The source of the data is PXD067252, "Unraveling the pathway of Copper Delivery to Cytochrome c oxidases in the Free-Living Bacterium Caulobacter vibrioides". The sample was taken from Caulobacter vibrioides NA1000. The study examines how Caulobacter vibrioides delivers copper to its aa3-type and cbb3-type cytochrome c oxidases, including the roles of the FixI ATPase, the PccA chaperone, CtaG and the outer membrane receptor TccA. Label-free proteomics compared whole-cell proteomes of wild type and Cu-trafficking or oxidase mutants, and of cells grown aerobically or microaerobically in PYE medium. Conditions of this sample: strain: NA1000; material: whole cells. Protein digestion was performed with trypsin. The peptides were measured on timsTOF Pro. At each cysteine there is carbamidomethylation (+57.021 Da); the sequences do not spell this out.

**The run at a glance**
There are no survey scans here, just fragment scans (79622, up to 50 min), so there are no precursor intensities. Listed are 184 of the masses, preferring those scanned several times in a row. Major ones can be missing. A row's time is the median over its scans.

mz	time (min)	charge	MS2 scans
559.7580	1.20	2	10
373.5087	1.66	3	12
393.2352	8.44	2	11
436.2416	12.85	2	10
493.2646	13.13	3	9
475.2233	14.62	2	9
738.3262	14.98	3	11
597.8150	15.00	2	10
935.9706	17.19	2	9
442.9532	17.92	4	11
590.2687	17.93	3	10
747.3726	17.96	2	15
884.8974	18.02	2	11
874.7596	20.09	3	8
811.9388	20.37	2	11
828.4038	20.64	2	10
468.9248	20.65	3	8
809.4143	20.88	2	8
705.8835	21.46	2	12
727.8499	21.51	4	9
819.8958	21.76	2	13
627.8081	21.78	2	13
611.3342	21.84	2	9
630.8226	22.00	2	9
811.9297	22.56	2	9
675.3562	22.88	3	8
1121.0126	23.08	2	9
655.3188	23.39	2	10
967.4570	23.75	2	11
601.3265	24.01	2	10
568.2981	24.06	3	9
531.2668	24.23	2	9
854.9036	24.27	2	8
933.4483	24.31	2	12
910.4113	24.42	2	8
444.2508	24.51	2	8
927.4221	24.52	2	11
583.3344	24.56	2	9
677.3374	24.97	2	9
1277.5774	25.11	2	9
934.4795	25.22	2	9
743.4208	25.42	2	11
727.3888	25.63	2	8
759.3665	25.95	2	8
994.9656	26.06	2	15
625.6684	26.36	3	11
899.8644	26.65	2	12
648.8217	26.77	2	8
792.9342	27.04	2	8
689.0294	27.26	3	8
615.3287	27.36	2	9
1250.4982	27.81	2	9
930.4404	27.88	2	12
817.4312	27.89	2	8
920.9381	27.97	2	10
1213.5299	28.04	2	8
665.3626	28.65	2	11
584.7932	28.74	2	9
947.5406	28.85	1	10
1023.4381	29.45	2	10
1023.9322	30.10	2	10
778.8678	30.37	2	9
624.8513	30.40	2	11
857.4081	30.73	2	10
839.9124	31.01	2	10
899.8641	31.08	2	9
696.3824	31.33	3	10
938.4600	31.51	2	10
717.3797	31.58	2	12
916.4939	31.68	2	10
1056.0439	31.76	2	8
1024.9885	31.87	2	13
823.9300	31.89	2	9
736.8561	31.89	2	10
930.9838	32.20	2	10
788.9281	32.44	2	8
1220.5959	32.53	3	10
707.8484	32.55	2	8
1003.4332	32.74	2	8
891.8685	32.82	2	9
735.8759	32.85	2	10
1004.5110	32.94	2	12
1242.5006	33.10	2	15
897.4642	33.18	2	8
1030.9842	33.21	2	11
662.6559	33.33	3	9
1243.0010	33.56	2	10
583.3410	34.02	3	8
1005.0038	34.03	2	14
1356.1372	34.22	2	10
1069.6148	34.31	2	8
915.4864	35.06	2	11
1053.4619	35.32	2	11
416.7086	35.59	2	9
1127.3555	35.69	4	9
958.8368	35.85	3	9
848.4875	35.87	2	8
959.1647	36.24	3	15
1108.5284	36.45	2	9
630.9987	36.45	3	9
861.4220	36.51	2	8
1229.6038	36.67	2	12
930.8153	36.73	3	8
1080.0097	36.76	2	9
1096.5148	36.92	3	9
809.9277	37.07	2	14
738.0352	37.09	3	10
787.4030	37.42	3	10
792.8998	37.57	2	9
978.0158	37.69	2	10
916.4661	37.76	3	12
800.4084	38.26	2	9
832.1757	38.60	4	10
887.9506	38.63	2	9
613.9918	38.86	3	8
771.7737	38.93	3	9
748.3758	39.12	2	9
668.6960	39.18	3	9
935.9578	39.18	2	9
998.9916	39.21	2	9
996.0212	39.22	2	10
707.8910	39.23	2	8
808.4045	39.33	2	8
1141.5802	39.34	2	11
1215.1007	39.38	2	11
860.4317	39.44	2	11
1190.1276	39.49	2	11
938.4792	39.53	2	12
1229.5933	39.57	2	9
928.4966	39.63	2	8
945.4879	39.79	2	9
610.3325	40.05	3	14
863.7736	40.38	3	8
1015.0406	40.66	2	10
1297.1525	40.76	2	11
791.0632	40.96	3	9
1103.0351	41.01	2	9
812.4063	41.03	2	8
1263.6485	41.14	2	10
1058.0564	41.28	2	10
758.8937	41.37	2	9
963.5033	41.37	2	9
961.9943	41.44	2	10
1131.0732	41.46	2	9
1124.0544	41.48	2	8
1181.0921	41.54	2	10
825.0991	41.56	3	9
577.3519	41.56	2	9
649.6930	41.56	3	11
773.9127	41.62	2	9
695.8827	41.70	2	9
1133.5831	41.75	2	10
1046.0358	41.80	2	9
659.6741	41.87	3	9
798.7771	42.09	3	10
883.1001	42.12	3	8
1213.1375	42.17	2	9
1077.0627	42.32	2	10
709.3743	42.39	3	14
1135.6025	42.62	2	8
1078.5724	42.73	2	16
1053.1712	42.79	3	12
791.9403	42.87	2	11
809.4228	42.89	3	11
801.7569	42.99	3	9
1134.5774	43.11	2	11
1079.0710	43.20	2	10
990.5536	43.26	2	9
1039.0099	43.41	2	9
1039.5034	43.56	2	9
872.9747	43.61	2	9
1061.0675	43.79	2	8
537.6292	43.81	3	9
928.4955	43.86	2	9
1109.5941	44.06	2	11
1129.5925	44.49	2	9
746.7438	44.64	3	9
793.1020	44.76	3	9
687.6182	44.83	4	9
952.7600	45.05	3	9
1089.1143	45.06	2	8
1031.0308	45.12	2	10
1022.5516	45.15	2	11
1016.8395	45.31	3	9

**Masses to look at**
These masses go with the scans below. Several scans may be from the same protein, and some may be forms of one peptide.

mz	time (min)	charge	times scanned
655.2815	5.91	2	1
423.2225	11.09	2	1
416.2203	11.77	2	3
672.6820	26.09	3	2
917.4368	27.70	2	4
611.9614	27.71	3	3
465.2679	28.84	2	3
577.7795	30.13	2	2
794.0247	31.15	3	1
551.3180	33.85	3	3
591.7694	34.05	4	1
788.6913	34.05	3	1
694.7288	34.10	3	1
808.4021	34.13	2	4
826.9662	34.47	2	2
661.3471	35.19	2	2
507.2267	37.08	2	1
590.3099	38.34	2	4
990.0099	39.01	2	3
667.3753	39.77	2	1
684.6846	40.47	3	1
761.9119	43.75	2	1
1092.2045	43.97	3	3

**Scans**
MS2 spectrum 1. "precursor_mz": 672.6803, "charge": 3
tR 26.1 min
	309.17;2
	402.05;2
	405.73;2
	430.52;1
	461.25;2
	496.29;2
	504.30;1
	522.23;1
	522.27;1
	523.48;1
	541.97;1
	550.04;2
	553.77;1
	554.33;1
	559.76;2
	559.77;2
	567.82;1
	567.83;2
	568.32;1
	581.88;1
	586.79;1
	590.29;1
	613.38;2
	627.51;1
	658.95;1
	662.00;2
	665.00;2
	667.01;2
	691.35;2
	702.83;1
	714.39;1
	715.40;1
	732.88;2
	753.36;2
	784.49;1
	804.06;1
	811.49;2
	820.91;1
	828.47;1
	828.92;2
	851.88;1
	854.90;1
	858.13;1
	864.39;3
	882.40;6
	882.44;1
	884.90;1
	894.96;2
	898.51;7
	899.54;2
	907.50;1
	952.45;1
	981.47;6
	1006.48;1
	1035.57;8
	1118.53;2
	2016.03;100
Labelled peaks:
405.73  b8-NH3++
461.25  y4+
559.76  y9++
567.82  b11++
568.32  b11++ 13C
590.29  y5+
667.01  prec-NH3+++
702.83  y12++
753.36  y6+
828.92  b15++
864.39  y7-H2O+
882.40  y7+
894.96  y16++
898.51  b9+
981.47  y8+
1035.57  b10+
1118.53  y9+
2016.03  prec+
Candidates:
1) ARGITINTAHVEYETANR - 99%
Protein: Elongation factor Tu (tufA, Q99QM0)

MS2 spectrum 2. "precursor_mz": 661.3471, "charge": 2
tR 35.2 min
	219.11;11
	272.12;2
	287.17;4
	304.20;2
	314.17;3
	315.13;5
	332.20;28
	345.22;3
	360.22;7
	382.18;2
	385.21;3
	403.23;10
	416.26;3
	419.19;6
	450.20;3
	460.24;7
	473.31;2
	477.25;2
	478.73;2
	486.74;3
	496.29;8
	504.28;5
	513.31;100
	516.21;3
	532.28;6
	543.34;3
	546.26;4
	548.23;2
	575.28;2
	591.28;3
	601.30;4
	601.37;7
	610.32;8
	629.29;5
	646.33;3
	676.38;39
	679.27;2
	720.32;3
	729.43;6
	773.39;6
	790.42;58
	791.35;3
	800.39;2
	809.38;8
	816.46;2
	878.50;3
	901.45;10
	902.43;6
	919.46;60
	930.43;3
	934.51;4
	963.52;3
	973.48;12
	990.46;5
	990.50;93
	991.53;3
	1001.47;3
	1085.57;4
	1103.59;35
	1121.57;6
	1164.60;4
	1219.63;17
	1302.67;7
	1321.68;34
Labelled peaks:
219.11  b2+
304.20  a3+
314.17  int(IAE)
315.13  int(AEN)
332.20  b3+
345.22  y3+
403.23  b4+
416.26  y4+
460.24  y8++
496.29  y5-NH3+
504.28  a5+
513.31  y5+
532.28  b5+
629.29  b6-NH3+
676.38  y6+
773.39  y7-NH3+
790.42  y7+
809.38  b7+
901.45  y8-H2O+
902.43  y8-NH3+
919.46  y8+
973.48  y9-NH3+
990.50  y9+
1085.57  y10-H2O+
1103.59  y10+
1321.68  prec+
Candidates:
1) AFIAENYPAGLR - 99%
Protein: Acyl-CoA dehydrogenase (CCNA_01368, A0A0H3C7R5)
Likely also present: TPMGGFQGALGGVK (2+, m/z 660.34): y4+ 360.22, y5+ 473.31, y7+ 601.37, y8+ 729.43, y12+ 1121.57

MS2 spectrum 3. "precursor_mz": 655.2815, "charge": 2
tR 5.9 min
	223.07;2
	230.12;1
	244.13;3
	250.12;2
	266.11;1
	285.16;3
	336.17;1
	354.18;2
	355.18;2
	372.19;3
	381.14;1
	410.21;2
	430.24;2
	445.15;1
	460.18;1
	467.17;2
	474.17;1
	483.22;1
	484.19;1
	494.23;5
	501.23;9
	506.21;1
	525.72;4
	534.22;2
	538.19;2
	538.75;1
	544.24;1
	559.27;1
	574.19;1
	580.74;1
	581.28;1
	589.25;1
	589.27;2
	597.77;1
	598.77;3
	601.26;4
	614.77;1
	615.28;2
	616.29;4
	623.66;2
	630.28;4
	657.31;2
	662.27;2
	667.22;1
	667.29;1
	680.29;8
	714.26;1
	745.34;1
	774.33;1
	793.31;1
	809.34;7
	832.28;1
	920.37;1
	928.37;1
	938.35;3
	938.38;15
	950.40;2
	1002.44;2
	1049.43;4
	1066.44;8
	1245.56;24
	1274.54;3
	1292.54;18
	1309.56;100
Labelled peaks:
244.13  b2+
354.18  b3-H2O+
372.19  b3+
445.15  int(EEGE)
483.22  b4-H2O+
494.23  y4+
501.23  b4+
538.19  b9-NH3++
559.27  y5-CH4SO+
589.25  y10-NH3++
597.77  y10++
630.28  b5+
662.27  y6-H2O+
680.29  y6+
745.34  y7-CH4SO+
809.34  y7+
920.37  y8-H2O+
928.37  b8-NH3+
938.38  y8+
1002.44  y9-CH4SO+
1049.43  y9-NH3+
1066.44  y9+
1309.56  prec+
Candidates:
1) DKQEEGEEM[Oxidation]AK - 99%
Protein: Acyl-CoA dehydrogenase (CCNA_01368, A0A0H3C7R5)

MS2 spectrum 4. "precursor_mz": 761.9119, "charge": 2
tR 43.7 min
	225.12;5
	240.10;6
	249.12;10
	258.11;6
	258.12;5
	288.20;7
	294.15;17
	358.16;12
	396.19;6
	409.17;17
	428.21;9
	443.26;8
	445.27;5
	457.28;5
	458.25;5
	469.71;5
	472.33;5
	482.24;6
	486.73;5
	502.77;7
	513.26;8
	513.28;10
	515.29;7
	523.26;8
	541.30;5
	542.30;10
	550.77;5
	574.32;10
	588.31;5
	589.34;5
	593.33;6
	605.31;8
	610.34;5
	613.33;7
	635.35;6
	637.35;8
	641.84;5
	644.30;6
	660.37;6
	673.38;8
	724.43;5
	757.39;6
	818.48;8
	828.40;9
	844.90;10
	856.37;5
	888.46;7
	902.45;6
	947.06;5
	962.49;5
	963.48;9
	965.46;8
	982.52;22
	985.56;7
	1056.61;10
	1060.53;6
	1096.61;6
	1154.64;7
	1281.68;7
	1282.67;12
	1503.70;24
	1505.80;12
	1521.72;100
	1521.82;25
Labelled peaks:
225.12  b2-NH3+
294.15  y2+
409.17  y3+
428.21  b4+
541.30  b5+
635.35  y5+
757.39  b7-H2O+
982.52  y8+
1281.68  y11+
Candidates:
1) IQEGISFLLIDM[Oxidation]K - 99%
Protein: Acyl-CoA dehydrogenase (CCNA_01368, A0A0H3C7R5)

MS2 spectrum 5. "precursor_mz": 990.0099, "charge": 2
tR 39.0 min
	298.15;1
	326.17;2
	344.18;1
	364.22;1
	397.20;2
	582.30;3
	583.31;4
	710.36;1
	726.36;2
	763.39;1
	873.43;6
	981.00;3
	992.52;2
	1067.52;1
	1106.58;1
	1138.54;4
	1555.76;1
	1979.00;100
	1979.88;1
Labelled peaks:
326.17  b3-H2O+
344.18  b3+
582.30  y4+
710.36  y6+
726.36  y13++
873.43  y7+
981.00  prec-H2O++
1067.52  y9+
1106.58  b11+
1138.54  y10+
1979.00  prec+
Candidates:
1) LTELALEAAGHYGAPYFR - 90%
Protein: Acyl-CoA dehydrogenase (CCNA_01368, A0A0H3C7R5)

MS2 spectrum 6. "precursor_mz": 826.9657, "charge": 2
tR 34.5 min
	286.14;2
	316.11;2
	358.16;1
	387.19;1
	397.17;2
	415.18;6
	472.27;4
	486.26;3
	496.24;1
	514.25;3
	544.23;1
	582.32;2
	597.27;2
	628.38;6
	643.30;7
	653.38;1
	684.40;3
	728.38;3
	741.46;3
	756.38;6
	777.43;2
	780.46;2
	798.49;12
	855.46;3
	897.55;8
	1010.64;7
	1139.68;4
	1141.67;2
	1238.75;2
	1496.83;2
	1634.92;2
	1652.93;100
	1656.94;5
Labelled peaks:
286.14  b3+
316.11  int(GEE)
387.19  a4+
397.17  b4-H2O+
415.18  b4+
472.27  y4+
486.26  a5+
496.24  b5-H2O+
514.25  b5+
628.38  y5+
643.30  b6+
684.40  y12++
728.38  a7+
741.46  y6+
756.38  b7+
777.43  y14++
798.49  y7+
855.46  b8+
897.55  y8+
1010.64  y9+
1139.68  y10+
1238.75  y11+
1496.83  y13+
1652.93  prec+
Candidates:
1) VGEEVEIVGIRPVQ[Deamidated]K - 95%
Protein: Elongation factor Tu (tufA, Q99QM0)

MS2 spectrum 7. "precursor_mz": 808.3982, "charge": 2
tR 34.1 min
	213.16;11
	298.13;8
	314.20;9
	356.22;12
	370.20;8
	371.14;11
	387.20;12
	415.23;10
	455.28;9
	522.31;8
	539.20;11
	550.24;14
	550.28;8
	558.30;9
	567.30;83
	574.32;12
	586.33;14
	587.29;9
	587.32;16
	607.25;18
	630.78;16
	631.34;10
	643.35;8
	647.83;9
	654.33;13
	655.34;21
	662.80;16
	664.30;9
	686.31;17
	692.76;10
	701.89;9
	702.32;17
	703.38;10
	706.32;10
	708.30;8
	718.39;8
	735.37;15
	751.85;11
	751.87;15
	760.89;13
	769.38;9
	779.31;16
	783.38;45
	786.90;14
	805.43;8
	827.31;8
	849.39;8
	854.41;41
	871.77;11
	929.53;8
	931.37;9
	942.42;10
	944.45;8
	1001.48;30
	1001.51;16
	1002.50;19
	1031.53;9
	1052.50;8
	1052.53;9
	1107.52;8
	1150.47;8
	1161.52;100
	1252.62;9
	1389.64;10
Labelled peaks:
356.22  b3+
455.28  b4+
550.28  y5-NH3+
567.30  y5+
630.78  y11++
654.33  y6+
686.31  y12-H2O++
751.85  y13++
783.38  y7+
854.41  y8+
944.45  b8-H2O+
1001.48  y9+
1161.52  y10+
1389.64  y12+
Candidates:
1) LLEVCFAESPTHGR - 99%
Protein: AlphaE superfamily protein (CCNA_01673, A0A0H3C9Z8)

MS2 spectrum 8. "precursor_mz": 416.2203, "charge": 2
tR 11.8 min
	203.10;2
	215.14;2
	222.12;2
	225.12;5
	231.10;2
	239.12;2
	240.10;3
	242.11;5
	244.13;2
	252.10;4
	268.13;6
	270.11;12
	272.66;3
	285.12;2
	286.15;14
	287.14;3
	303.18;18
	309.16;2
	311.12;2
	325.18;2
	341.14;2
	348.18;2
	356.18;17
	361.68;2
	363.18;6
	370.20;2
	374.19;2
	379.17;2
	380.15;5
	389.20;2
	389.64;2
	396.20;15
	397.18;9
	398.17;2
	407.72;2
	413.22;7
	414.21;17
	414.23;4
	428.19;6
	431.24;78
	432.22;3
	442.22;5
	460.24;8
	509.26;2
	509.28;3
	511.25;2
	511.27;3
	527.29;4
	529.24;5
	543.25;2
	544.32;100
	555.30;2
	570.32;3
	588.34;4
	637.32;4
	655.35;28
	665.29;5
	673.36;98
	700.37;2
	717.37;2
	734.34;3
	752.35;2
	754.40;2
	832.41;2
Labelled peaks:
270.11  b3-H2O+
272.66  y4++
286.15  y2-NH3+
303.18  y2+
413.22  y3-H2O+
414.21  y3-NH3+
431.24  y3+
511.25  b5-H2O+
527.29  y4-NH3+
544.32  y4+
655.35  y5-H2O+
673.36  y5+
Candidates:
1) GTEIQQR - 98%
Protein: Acyl-CoA dehydrogenase (CCNA_01368, A0A0H3C7R5)

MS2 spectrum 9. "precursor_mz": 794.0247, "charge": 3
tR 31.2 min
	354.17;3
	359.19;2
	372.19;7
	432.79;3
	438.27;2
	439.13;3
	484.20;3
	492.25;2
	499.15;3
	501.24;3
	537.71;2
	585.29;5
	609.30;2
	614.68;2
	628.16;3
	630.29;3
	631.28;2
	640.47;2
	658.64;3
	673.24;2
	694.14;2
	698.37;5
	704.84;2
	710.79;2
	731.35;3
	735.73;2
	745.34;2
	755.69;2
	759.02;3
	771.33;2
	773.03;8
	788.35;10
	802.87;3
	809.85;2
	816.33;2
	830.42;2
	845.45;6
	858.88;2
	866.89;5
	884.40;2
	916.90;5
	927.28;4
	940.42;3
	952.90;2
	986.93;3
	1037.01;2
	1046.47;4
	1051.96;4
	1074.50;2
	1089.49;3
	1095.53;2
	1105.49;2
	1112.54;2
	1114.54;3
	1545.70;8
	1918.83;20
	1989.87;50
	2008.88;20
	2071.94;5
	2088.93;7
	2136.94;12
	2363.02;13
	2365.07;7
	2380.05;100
Relative to scan 3, this peptide measures about 1070.50 Da heavier. Shared peaks include that scan's b3+ and b4+. Moved by the same mass: that scan's y8+ to 2008.88 (y16+ here), y9+ to 2136.94 (y17+ here).
Labelled peaks:
354.17  b3-H2O+
372.19  b3+
484.20  b4-NH3+
501.24  b4+
537.71  b9-H2O++
585.29  y4+
609.30  y9++
698.37  y5+
710.79  b12++
788.35  prec-NH3+++
816.33  b7+
845.45  y6+
866.89  y14-H2O++
940.42  y15++
1089.49  y8+
2008.88  y16+
2136.94  y17+
2380.05  prec+
Candidates:
1) DKQEEGEEM[Oxidation]AKEDFLSWHR - 99%
Protein: Acyl-CoA dehydrogenase (CCNA_01368, A0A0H3C7R5)

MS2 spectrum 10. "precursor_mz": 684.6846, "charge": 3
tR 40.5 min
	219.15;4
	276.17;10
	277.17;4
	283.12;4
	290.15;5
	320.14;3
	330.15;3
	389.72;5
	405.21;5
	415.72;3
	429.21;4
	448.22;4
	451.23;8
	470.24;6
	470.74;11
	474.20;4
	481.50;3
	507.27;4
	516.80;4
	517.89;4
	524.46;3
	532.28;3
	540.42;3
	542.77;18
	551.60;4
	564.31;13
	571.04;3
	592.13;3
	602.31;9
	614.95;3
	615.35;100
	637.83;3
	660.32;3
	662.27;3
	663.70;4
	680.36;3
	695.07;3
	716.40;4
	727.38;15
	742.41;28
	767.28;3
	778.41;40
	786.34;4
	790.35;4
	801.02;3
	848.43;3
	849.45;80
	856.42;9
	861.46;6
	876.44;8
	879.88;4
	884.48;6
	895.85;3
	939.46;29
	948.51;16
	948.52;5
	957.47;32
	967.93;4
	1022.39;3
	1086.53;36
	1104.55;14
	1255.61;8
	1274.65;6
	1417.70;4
Labelled peaks:
276.17  y2+
405.21  y3+
451.23  b4+
470.24  b8-H2O++
564.31  b5+
602.31  b10++
615.35  y5+
637.83  b11++
727.38  b6+
778.41  y6+
849.45  y7+
856.42  b7+
939.46  b16++
948.52  y8+
957.47  b8+
1086.53  b9-H2O+
1104.55  b9+
1274.65  b11+
Candidates:
1) IHEAIYETFVAYPLETR - 99%
Protein: AlphaE superfamily protein (CCNA_01673, A0A0H3C9Z8)

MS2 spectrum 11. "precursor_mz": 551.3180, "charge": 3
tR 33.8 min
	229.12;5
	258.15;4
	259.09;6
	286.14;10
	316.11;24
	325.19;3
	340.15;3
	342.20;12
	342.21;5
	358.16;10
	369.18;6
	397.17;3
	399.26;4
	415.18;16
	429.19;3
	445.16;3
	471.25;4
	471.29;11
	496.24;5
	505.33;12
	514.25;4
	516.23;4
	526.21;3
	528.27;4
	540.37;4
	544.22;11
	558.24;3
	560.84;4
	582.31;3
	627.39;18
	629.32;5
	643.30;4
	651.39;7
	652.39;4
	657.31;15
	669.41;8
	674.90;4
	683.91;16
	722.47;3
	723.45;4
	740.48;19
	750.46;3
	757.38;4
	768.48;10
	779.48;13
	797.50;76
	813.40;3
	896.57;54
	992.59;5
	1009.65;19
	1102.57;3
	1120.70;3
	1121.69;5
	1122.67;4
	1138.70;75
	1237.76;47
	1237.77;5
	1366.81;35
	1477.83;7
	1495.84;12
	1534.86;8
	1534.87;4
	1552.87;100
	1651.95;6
Relative to scan 6, this peptide measures about 0.98 Da lighter. Recurring here: scan 6's b3+, b4+, b5+ and b6+. Shifted by that mass: scan 6's y4+ to 471.29, y5+ to 627.39, y6+ to 740.48, y7+ to 797.50, y8+ to 896.57.
Labelled peaks:
229.12  int(EV)
258.15  a3+
259.09  int(EE)
286.14  b3+
316.11  int(GEE)
325.19  int(PVQ)
340.15  int(EEV-H2O)
358.16  int(EEV)
397.17  b4-H2O+
399.26  y7++
415.18  b4+
471.25  int(EVEI)
471.29  y4+
496.24  b5-H2O+
505.33  y9++
514.25  b5+
560.84  y10-H2O++
627.39  y5+
643.30  b6+
674.90  y12-H2O++
683.91  y12++
723.45  y6-NH3+
740.48  y6+
797.50  y7+
896.57  y8+
1009.65  y9+
1120.70  y10-H2O+
1138.70  y10+
1237.76  y11+
1366.81  y12+
1477.83  y13-H2O+
1495.84  y13+
1534.86  y14-H2O+
1552.87  y14+
1651.95  prec+
Candidates:
1) VGEEVEIVGIRPVQK - 99%
Protein: Elongation factor Tu (tufA, Q99QM0)

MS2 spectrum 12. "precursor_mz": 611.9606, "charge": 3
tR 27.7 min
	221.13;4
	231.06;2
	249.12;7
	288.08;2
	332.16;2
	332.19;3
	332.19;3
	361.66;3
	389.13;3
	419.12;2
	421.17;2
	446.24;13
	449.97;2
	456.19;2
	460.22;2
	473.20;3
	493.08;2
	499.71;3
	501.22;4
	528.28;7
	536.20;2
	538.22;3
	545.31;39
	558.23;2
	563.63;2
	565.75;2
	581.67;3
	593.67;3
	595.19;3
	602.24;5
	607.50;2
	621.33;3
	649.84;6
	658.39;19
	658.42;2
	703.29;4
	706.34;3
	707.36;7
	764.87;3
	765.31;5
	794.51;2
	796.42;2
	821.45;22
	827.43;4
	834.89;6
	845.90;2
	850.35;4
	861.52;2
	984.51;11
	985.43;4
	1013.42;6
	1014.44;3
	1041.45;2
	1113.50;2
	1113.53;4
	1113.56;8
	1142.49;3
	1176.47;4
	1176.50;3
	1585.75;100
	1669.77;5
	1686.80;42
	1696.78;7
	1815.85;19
Labelled peaks:
221.13  a2+
249.12  b2+
288.08  int(GDD)
332.19  y3+
389.13  int(TGDD)
421.17  b4+
446.24  y4+
528.28  y5-NH3+
536.20  b5+
545.31  y5+
621.33  y10++
649.84  y11++
658.39  y6+
707.36  y12++
764.87  y13++
821.45  y7+
834.89  y15-H2O++
850.35  b8+
984.51  y8+
985.43  a9+
1013.42  b9+
1113.56  y9+
1176.50  b10+
1585.75  y14+
1669.77  b15-H2O+
1686.80  y15+
Candidates:
1) FTGDDGKEYYLVNGQK - 99%
Protein: Acyl-CoA dehydrogenase (CCNA_01368, A0A0H3C7R5)

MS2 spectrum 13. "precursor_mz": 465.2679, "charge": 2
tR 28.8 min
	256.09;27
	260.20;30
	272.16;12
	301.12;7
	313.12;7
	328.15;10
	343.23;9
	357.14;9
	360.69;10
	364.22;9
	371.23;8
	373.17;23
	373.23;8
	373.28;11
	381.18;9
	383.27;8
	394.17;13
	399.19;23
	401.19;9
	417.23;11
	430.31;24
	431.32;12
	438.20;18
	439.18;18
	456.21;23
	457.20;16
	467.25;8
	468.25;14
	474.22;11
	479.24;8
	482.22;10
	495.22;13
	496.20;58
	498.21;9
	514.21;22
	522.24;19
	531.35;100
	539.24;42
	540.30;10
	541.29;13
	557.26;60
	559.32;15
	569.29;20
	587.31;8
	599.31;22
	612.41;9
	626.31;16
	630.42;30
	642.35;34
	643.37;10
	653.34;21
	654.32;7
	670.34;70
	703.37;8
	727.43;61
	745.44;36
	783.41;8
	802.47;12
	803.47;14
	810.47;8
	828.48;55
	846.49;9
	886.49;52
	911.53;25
Labelled peaks: none made
Candidates: no confident match

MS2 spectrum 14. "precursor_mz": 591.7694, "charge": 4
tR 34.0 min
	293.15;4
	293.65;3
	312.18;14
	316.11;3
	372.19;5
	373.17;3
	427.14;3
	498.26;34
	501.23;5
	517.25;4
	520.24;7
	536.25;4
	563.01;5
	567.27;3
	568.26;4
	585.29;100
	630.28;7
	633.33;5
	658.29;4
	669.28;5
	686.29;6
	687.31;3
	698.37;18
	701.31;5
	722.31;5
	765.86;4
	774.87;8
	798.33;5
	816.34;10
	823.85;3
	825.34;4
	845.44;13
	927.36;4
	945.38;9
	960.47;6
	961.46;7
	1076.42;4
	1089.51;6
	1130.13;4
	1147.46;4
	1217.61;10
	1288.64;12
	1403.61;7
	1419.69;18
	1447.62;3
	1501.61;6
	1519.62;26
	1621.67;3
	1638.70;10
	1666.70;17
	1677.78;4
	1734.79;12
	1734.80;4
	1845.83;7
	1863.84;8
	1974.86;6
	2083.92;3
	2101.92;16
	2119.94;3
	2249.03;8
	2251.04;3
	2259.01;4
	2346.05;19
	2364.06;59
Relative to scan 9, this peptide measures about 16.00 Da lighter. The peaks in common include that scan's b3+, b4+, b7+, y4+, y5+, y6+ and y8+.
Labelled peaks:
293.15  y4++
312.18  y2+
316.11  int(EEG)
372.19  b3+
373.17  int(KED)
498.26  y3+
501.23  b4+
520.24  int(KEDF)
536.25  y8-H2O++
563.01  y18++++
567.27  y4-H2O+
568.26  y4-NH3+
585.29  y4+
630.28  b5+
669.28  b6-H2O+
698.37  y5+
765.86  y12-H2O++
774.87  y12++
798.33  b7-H2O+
816.34  b7+
825.34  b14-NH3++
845.44  y6+
927.36  b8-H2O+
945.38  b8+
960.47  y7+
1076.42  b9+
1089.51  y8+
1147.46  b10+
1217.61  y9+
1288.64  y10+
1419.69  y11+
1501.61  b13-H2O+
1519.62  b13+
1638.70  a14+
1666.70  b14+
1677.78  y13+
1734.79  y14+
1845.83  y15-H2O+
1863.84  y15+
1974.86  y16-H2O+
2249.03  y18+
2364.06  prec+
Candidates:
1) DKQEEGEEMAKEDFLSWHR - 99%
Protein: Acyl-CoA dehydrogenase (CCNA_01368, A0A0H3C7R5)

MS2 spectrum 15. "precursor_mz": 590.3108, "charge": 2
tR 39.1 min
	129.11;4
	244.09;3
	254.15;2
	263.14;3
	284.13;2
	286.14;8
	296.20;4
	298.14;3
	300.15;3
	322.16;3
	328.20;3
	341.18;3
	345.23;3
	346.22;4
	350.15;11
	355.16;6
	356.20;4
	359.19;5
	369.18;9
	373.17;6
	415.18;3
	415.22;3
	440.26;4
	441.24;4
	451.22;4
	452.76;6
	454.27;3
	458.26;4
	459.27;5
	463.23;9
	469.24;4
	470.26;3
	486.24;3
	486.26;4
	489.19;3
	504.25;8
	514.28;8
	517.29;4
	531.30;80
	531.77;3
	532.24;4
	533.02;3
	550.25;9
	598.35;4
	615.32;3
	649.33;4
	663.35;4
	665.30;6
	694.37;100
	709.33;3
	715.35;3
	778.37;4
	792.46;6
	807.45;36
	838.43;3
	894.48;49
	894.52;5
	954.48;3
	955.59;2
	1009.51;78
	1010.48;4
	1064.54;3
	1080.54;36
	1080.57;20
Labelled peaks:
286.14  b3+
322.16  int(YW-CO)
328.20  y3-NH3+
350.15  int(YW)
355.16  b4-H2O+
373.17  b4+
458.26  a5+
463.23  int(LYW)
486.26  b5+
514.28  y4-NH3+
531.30  y4+
531.77  y9-H2O++
649.33  b6+
694.37  y5+
807.45  y6+
894.48  y7+
1009.51  y8+
1080.54  y9+
Candidates:
1) VADSLYWLGR - 99%
Protein: AlphaE superfamily protein (CCNA_01673, A0A0H3C9Z8)

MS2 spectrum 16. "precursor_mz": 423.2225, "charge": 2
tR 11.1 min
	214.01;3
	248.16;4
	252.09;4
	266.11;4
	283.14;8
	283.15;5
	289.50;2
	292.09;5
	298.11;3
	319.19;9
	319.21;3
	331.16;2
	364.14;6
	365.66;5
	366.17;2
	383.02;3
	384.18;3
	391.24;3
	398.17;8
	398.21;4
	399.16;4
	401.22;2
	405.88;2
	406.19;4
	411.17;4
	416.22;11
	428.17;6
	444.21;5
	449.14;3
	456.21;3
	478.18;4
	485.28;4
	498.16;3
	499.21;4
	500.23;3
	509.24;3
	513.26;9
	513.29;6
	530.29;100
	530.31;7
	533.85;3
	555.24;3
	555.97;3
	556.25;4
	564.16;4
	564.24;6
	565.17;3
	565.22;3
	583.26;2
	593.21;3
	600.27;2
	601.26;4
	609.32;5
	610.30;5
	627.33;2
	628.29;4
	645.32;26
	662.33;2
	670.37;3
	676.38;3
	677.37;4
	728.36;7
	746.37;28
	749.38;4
Labelled peaks:
248.16  y2+
283.14  int(PNA)
319.19  y3+
384.18  int(PNAT)
398.17  int(DPNA)
416.22  y4-NH3+
509.24  b5-H2O+
513.26  y5-NH3+
530.29  y5+
628.29  y6-NH3+
645.32  y6+
728.36  y7-H2O+
746.37  y7+
Candidates:
1) VTDPNATK - 99%
Protein: AlphaE superfamily protein (CCNA_01673, A0A0H3C9Z8)

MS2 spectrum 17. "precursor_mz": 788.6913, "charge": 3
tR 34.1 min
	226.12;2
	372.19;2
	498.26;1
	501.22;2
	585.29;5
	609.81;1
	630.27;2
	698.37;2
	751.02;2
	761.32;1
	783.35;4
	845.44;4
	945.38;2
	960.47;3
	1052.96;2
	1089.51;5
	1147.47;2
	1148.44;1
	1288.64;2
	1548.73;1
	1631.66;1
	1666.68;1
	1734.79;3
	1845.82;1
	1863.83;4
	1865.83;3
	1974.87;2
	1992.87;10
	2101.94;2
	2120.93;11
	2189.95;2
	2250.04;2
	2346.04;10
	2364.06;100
Same neutral mass as scan 14, in a different charge state and at about the same time. Recurring here: scan 14's y4+, y5+, y6+, y7+, y8+, y10+, y14+ and y15+.
Labelled peaks:
226.12  b2-H2O+
372.19  b3+
498.26  y3+
501.22  b4+
585.29  y4+
630.27  b5+
698.37  y5+
845.44  y6+
945.38  b8+
960.47  y7+
1089.51  y8+
1147.47  b10+
1288.64  y10+
1548.73  y12+
1666.68  b14+
1734.79  y14+
1845.82  y15-H2O+
1863.83  y15+
1974.87  y16-H2O+
1992.87  y16+
2120.93  y17+
2189.95  b18+
2364.06  prec+
Candidates:
1) DKQEEGEEMAKEDFLSWHR - 99%
Protein: Acyl-CoA dehydrogenase (CCNA_01368, A0A0H3C7R5)

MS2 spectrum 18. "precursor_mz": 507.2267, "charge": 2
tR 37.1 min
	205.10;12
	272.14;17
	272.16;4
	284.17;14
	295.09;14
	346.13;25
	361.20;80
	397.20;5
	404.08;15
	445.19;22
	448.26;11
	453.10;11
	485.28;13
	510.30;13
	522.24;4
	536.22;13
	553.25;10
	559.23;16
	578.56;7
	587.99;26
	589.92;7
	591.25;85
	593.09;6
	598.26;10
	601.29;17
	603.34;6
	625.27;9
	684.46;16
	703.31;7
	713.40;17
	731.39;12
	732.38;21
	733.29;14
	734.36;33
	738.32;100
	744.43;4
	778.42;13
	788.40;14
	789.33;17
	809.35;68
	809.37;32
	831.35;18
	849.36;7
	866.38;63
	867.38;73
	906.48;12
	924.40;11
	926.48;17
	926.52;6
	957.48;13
Labelled peaks:
205.10  b2+
361.20  y2+
591.25  y4+
738.32  y5+
809.35  y6+
849.36  y7-NH3+
866.38  y7+
Candidates:
1) FGAFDDWR - 99%
Protein: Immunity protein 8 of polymorphic toxin system (CCNA_01244, A0A0H3C626)

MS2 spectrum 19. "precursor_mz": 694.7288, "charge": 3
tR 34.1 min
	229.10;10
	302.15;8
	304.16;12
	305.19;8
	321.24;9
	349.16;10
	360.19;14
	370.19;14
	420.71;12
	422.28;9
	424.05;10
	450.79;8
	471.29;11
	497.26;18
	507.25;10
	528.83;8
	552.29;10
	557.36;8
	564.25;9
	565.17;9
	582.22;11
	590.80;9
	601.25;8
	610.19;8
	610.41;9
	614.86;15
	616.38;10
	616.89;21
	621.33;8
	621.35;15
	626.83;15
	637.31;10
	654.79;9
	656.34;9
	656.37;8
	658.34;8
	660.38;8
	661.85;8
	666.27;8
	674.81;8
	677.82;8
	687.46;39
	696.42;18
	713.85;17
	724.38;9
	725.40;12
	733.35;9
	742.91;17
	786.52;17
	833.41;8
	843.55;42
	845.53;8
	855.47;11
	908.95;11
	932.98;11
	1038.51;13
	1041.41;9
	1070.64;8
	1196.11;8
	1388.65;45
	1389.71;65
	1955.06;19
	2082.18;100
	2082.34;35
Labelled peaks:
305.19  y3+
422.28  y8++
528.83  y10++
557.36  y5-NH3+
614.86  y12++
687.46  y6+
742.91  y15++
786.52  y7+
843.55  y8+
855.47  y17-H2O++
2082.18  prec+
Candidates:
1) KLLDQGQAGDNVGVLLRGTK - 90%
Protein: Elongation factor Tu (tufA, Q99QM0)

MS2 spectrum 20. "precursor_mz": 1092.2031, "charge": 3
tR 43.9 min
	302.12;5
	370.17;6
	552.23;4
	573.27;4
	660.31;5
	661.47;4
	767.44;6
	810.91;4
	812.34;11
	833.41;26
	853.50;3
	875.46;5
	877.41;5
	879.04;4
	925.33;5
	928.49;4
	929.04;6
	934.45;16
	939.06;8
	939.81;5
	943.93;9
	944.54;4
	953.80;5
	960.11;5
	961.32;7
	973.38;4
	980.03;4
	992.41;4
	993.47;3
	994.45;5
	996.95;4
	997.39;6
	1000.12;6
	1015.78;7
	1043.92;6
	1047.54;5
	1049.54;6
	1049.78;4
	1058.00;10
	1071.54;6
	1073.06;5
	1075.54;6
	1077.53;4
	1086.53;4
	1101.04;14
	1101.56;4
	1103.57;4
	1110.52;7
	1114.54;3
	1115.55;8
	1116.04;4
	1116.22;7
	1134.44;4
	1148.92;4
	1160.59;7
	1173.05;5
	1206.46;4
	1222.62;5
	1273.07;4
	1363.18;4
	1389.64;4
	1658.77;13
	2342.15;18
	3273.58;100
Labelled peaks:
552.23  y4+
833.41  y7+
877.41  b16-H2O++
928.49  b8+
934.45  y8+
943.93  b17++
993.47  b18++
1047.54  y9+
1058.00  b19++
1075.54  b9+
1086.53  prec-NH3+++
1114.54  b20++
1658.77  b15+
Candidates:
1) LREGVEMIM[Oxidation]PGDNAELDVELITPIAM[Oxidation]EEK - 85%
2) LREGVEM[Oxidation]IMPGDNAELDVELITPIAM[Oxidation]EEK - 5%
The fragments leave the site open.
Protein: Elongation factor Tu (tufA, Q99QM0)

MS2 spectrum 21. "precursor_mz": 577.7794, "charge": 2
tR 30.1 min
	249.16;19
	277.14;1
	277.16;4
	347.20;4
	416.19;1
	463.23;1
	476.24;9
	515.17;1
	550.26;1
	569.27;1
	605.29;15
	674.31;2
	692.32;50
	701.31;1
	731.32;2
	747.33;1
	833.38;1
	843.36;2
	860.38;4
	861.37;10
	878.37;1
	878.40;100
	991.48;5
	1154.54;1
Labelled peaks:
249.16  a2+
277.16  b2+
347.20  y3+
463.23  b3+
476.24  y4+
550.26  b4+
569.27  prec-NH3++
605.29  y5+
674.31  y6-H2O+
692.32  y6+
860.38  y7-H2O+
861.37  y7-NH3+
878.40  y7+
991.48  y8+
1154.54  prec+
Candidates:
1) YIWSEETAR - 99%
Protein: Acyl-CoA dehydrogenase (CCNA_01368, A0A0H3C7R5)

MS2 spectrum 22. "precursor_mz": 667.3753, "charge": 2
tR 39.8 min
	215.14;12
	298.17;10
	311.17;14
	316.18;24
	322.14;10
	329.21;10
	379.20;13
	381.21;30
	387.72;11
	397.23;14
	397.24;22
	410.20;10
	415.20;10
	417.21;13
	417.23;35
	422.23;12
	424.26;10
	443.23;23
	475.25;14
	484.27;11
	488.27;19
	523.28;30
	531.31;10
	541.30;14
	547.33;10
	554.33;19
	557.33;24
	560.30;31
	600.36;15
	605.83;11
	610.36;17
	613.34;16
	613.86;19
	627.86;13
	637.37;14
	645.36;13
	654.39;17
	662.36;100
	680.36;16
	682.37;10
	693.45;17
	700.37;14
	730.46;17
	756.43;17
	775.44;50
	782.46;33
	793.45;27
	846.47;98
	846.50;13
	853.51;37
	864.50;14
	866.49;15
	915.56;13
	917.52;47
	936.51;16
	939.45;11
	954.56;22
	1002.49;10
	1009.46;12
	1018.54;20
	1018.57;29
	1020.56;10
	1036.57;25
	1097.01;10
Labelled peaks: none made
Candidates: unknown

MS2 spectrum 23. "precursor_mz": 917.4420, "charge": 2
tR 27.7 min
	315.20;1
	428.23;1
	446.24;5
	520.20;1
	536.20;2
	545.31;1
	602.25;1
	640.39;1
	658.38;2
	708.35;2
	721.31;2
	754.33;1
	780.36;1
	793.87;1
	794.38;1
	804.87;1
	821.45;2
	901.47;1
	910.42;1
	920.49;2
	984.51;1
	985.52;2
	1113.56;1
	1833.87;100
Same neutral mass as scan 12, at another charge and at about the same time. The peaks in common include scan 12's b5+, y4+, y5+, y6+, y7+, y8+ and y9+.
Labelled peaks:
428.23  y4-H2O+
446.24  y4+
536.20  b5+
545.31  y5+
658.38  y6+
721.31  b7+
780.36  b14++
821.45  y7+
984.51  y8+
1113.56  y9+
1833.87  prec+
Candidates:
1) FTGDDGKEYYLVNGQK - 90%
Protein: Acyl-CoA dehydrogenase (CCNA_01368, A0A0H3C7R5)

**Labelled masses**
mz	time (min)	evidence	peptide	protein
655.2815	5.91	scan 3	DKQEEGEEM[Oxidation]AK	Acyl-CoA dehydrogenase (A0A0H3C7R5)
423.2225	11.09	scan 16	VTDPNATK	AlphaE superfamily protein (A0A0H3C9Z8)
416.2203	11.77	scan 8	GTEIQQR	Acyl-CoA dehydrogenase (A0A0H3C7R5)
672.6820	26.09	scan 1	ARGITINTAHVEYETANR	tufA
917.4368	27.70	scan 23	FTGDDGKEYYLVNGQK	Acyl-CoA dehydrogenase (A0A0H3C7R5)
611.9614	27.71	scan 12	FTGDDGKEYYLVNGQK	Acyl-CoA dehydrogenase (A0A0H3C7R5)
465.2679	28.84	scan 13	unassigned	-
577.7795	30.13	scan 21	YIWSEETAR	Acyl-CoA dehydrogenase (A0A0H3C7R5)
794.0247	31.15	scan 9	DKQEEGEEM[Oxidation]AKEDFLSWHR	Acyl-CoA dehydrogenase (A0A0H3C7R5)
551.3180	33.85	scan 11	VGEEVEIVGIRPVQK	tufA
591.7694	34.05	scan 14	DKQEEGEEMAKEDFLSWHR	Acyl-CoA dehydrogenase (A0A0H3C7R5)
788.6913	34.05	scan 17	DKQEEGEEMAKEDFLSWHR	Acyl-CoA dehydrogenase (A0A0H3C7R5)
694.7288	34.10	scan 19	KLLDQGQAGDNVGVLLRGTK	tufA
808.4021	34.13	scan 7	LLEVCFAESPTHGR	AlphaE superfamily protein (A0A0H3C9Z8)
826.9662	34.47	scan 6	VGEEVEIVGIRPVQ[Deamidated]K	tufA
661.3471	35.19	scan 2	AFIAENYPAGLR	Acyl-CoA dehydrogenase (A0A0H3C7R5)
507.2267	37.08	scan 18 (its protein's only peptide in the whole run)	FGAFDDWR	Immunity protein 8 of polymorphic toxin system (A0A0H3C626) (rests on one peptide)
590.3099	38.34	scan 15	VADSLYWLGR	AlphaE superfamily protein (A0A0H3C9Z8)
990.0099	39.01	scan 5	LTELALEAAGHYGAPYFR	Acyl-CoA dehydrogenase (A0A0H3C7R5)
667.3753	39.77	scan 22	unassigned	-
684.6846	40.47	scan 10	IHEAIYETFVAYPLETR	AlphaE superfamily protein (A0A0H3C9Z8)
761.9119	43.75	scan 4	IQEGISFLLIDM[Oxidation]K	Acyl-CoA dehydrogenase (A0A0H3C7R5)
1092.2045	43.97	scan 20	LREGVEMIM[Oxidation]PGDNAELDVELITPIAM[Oxidation]EEK (site uncertain)	tufA

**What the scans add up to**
- Scans 1, 6, 11, 19 and 20: 4 peptides of Elongation factor Tu (tufA, Q99QM0). These scans cover residues 58-75, 241-255, 266-285 and 346-374 of its 396 residues.
- Scans 2, 3, 4, 5, 8, 9, 12, 14, 17, 21 and 23: 8 peptides of Acyl-CoA dehydrogenase (CCNA_01368, A0A0H3C7R5). These scans cover residues 18-48, 75-83, 147-162, 186-198 and 329-353 of its 404 residues.
- Scans 7, 10, 15 and 16: 4 peptides of AlphaE superfamily protein (CCNA_01673, A0A0H3C9Z8). These scans cover residues 6-15, 113-120, 172-185 and 296-312 of its 315 residues.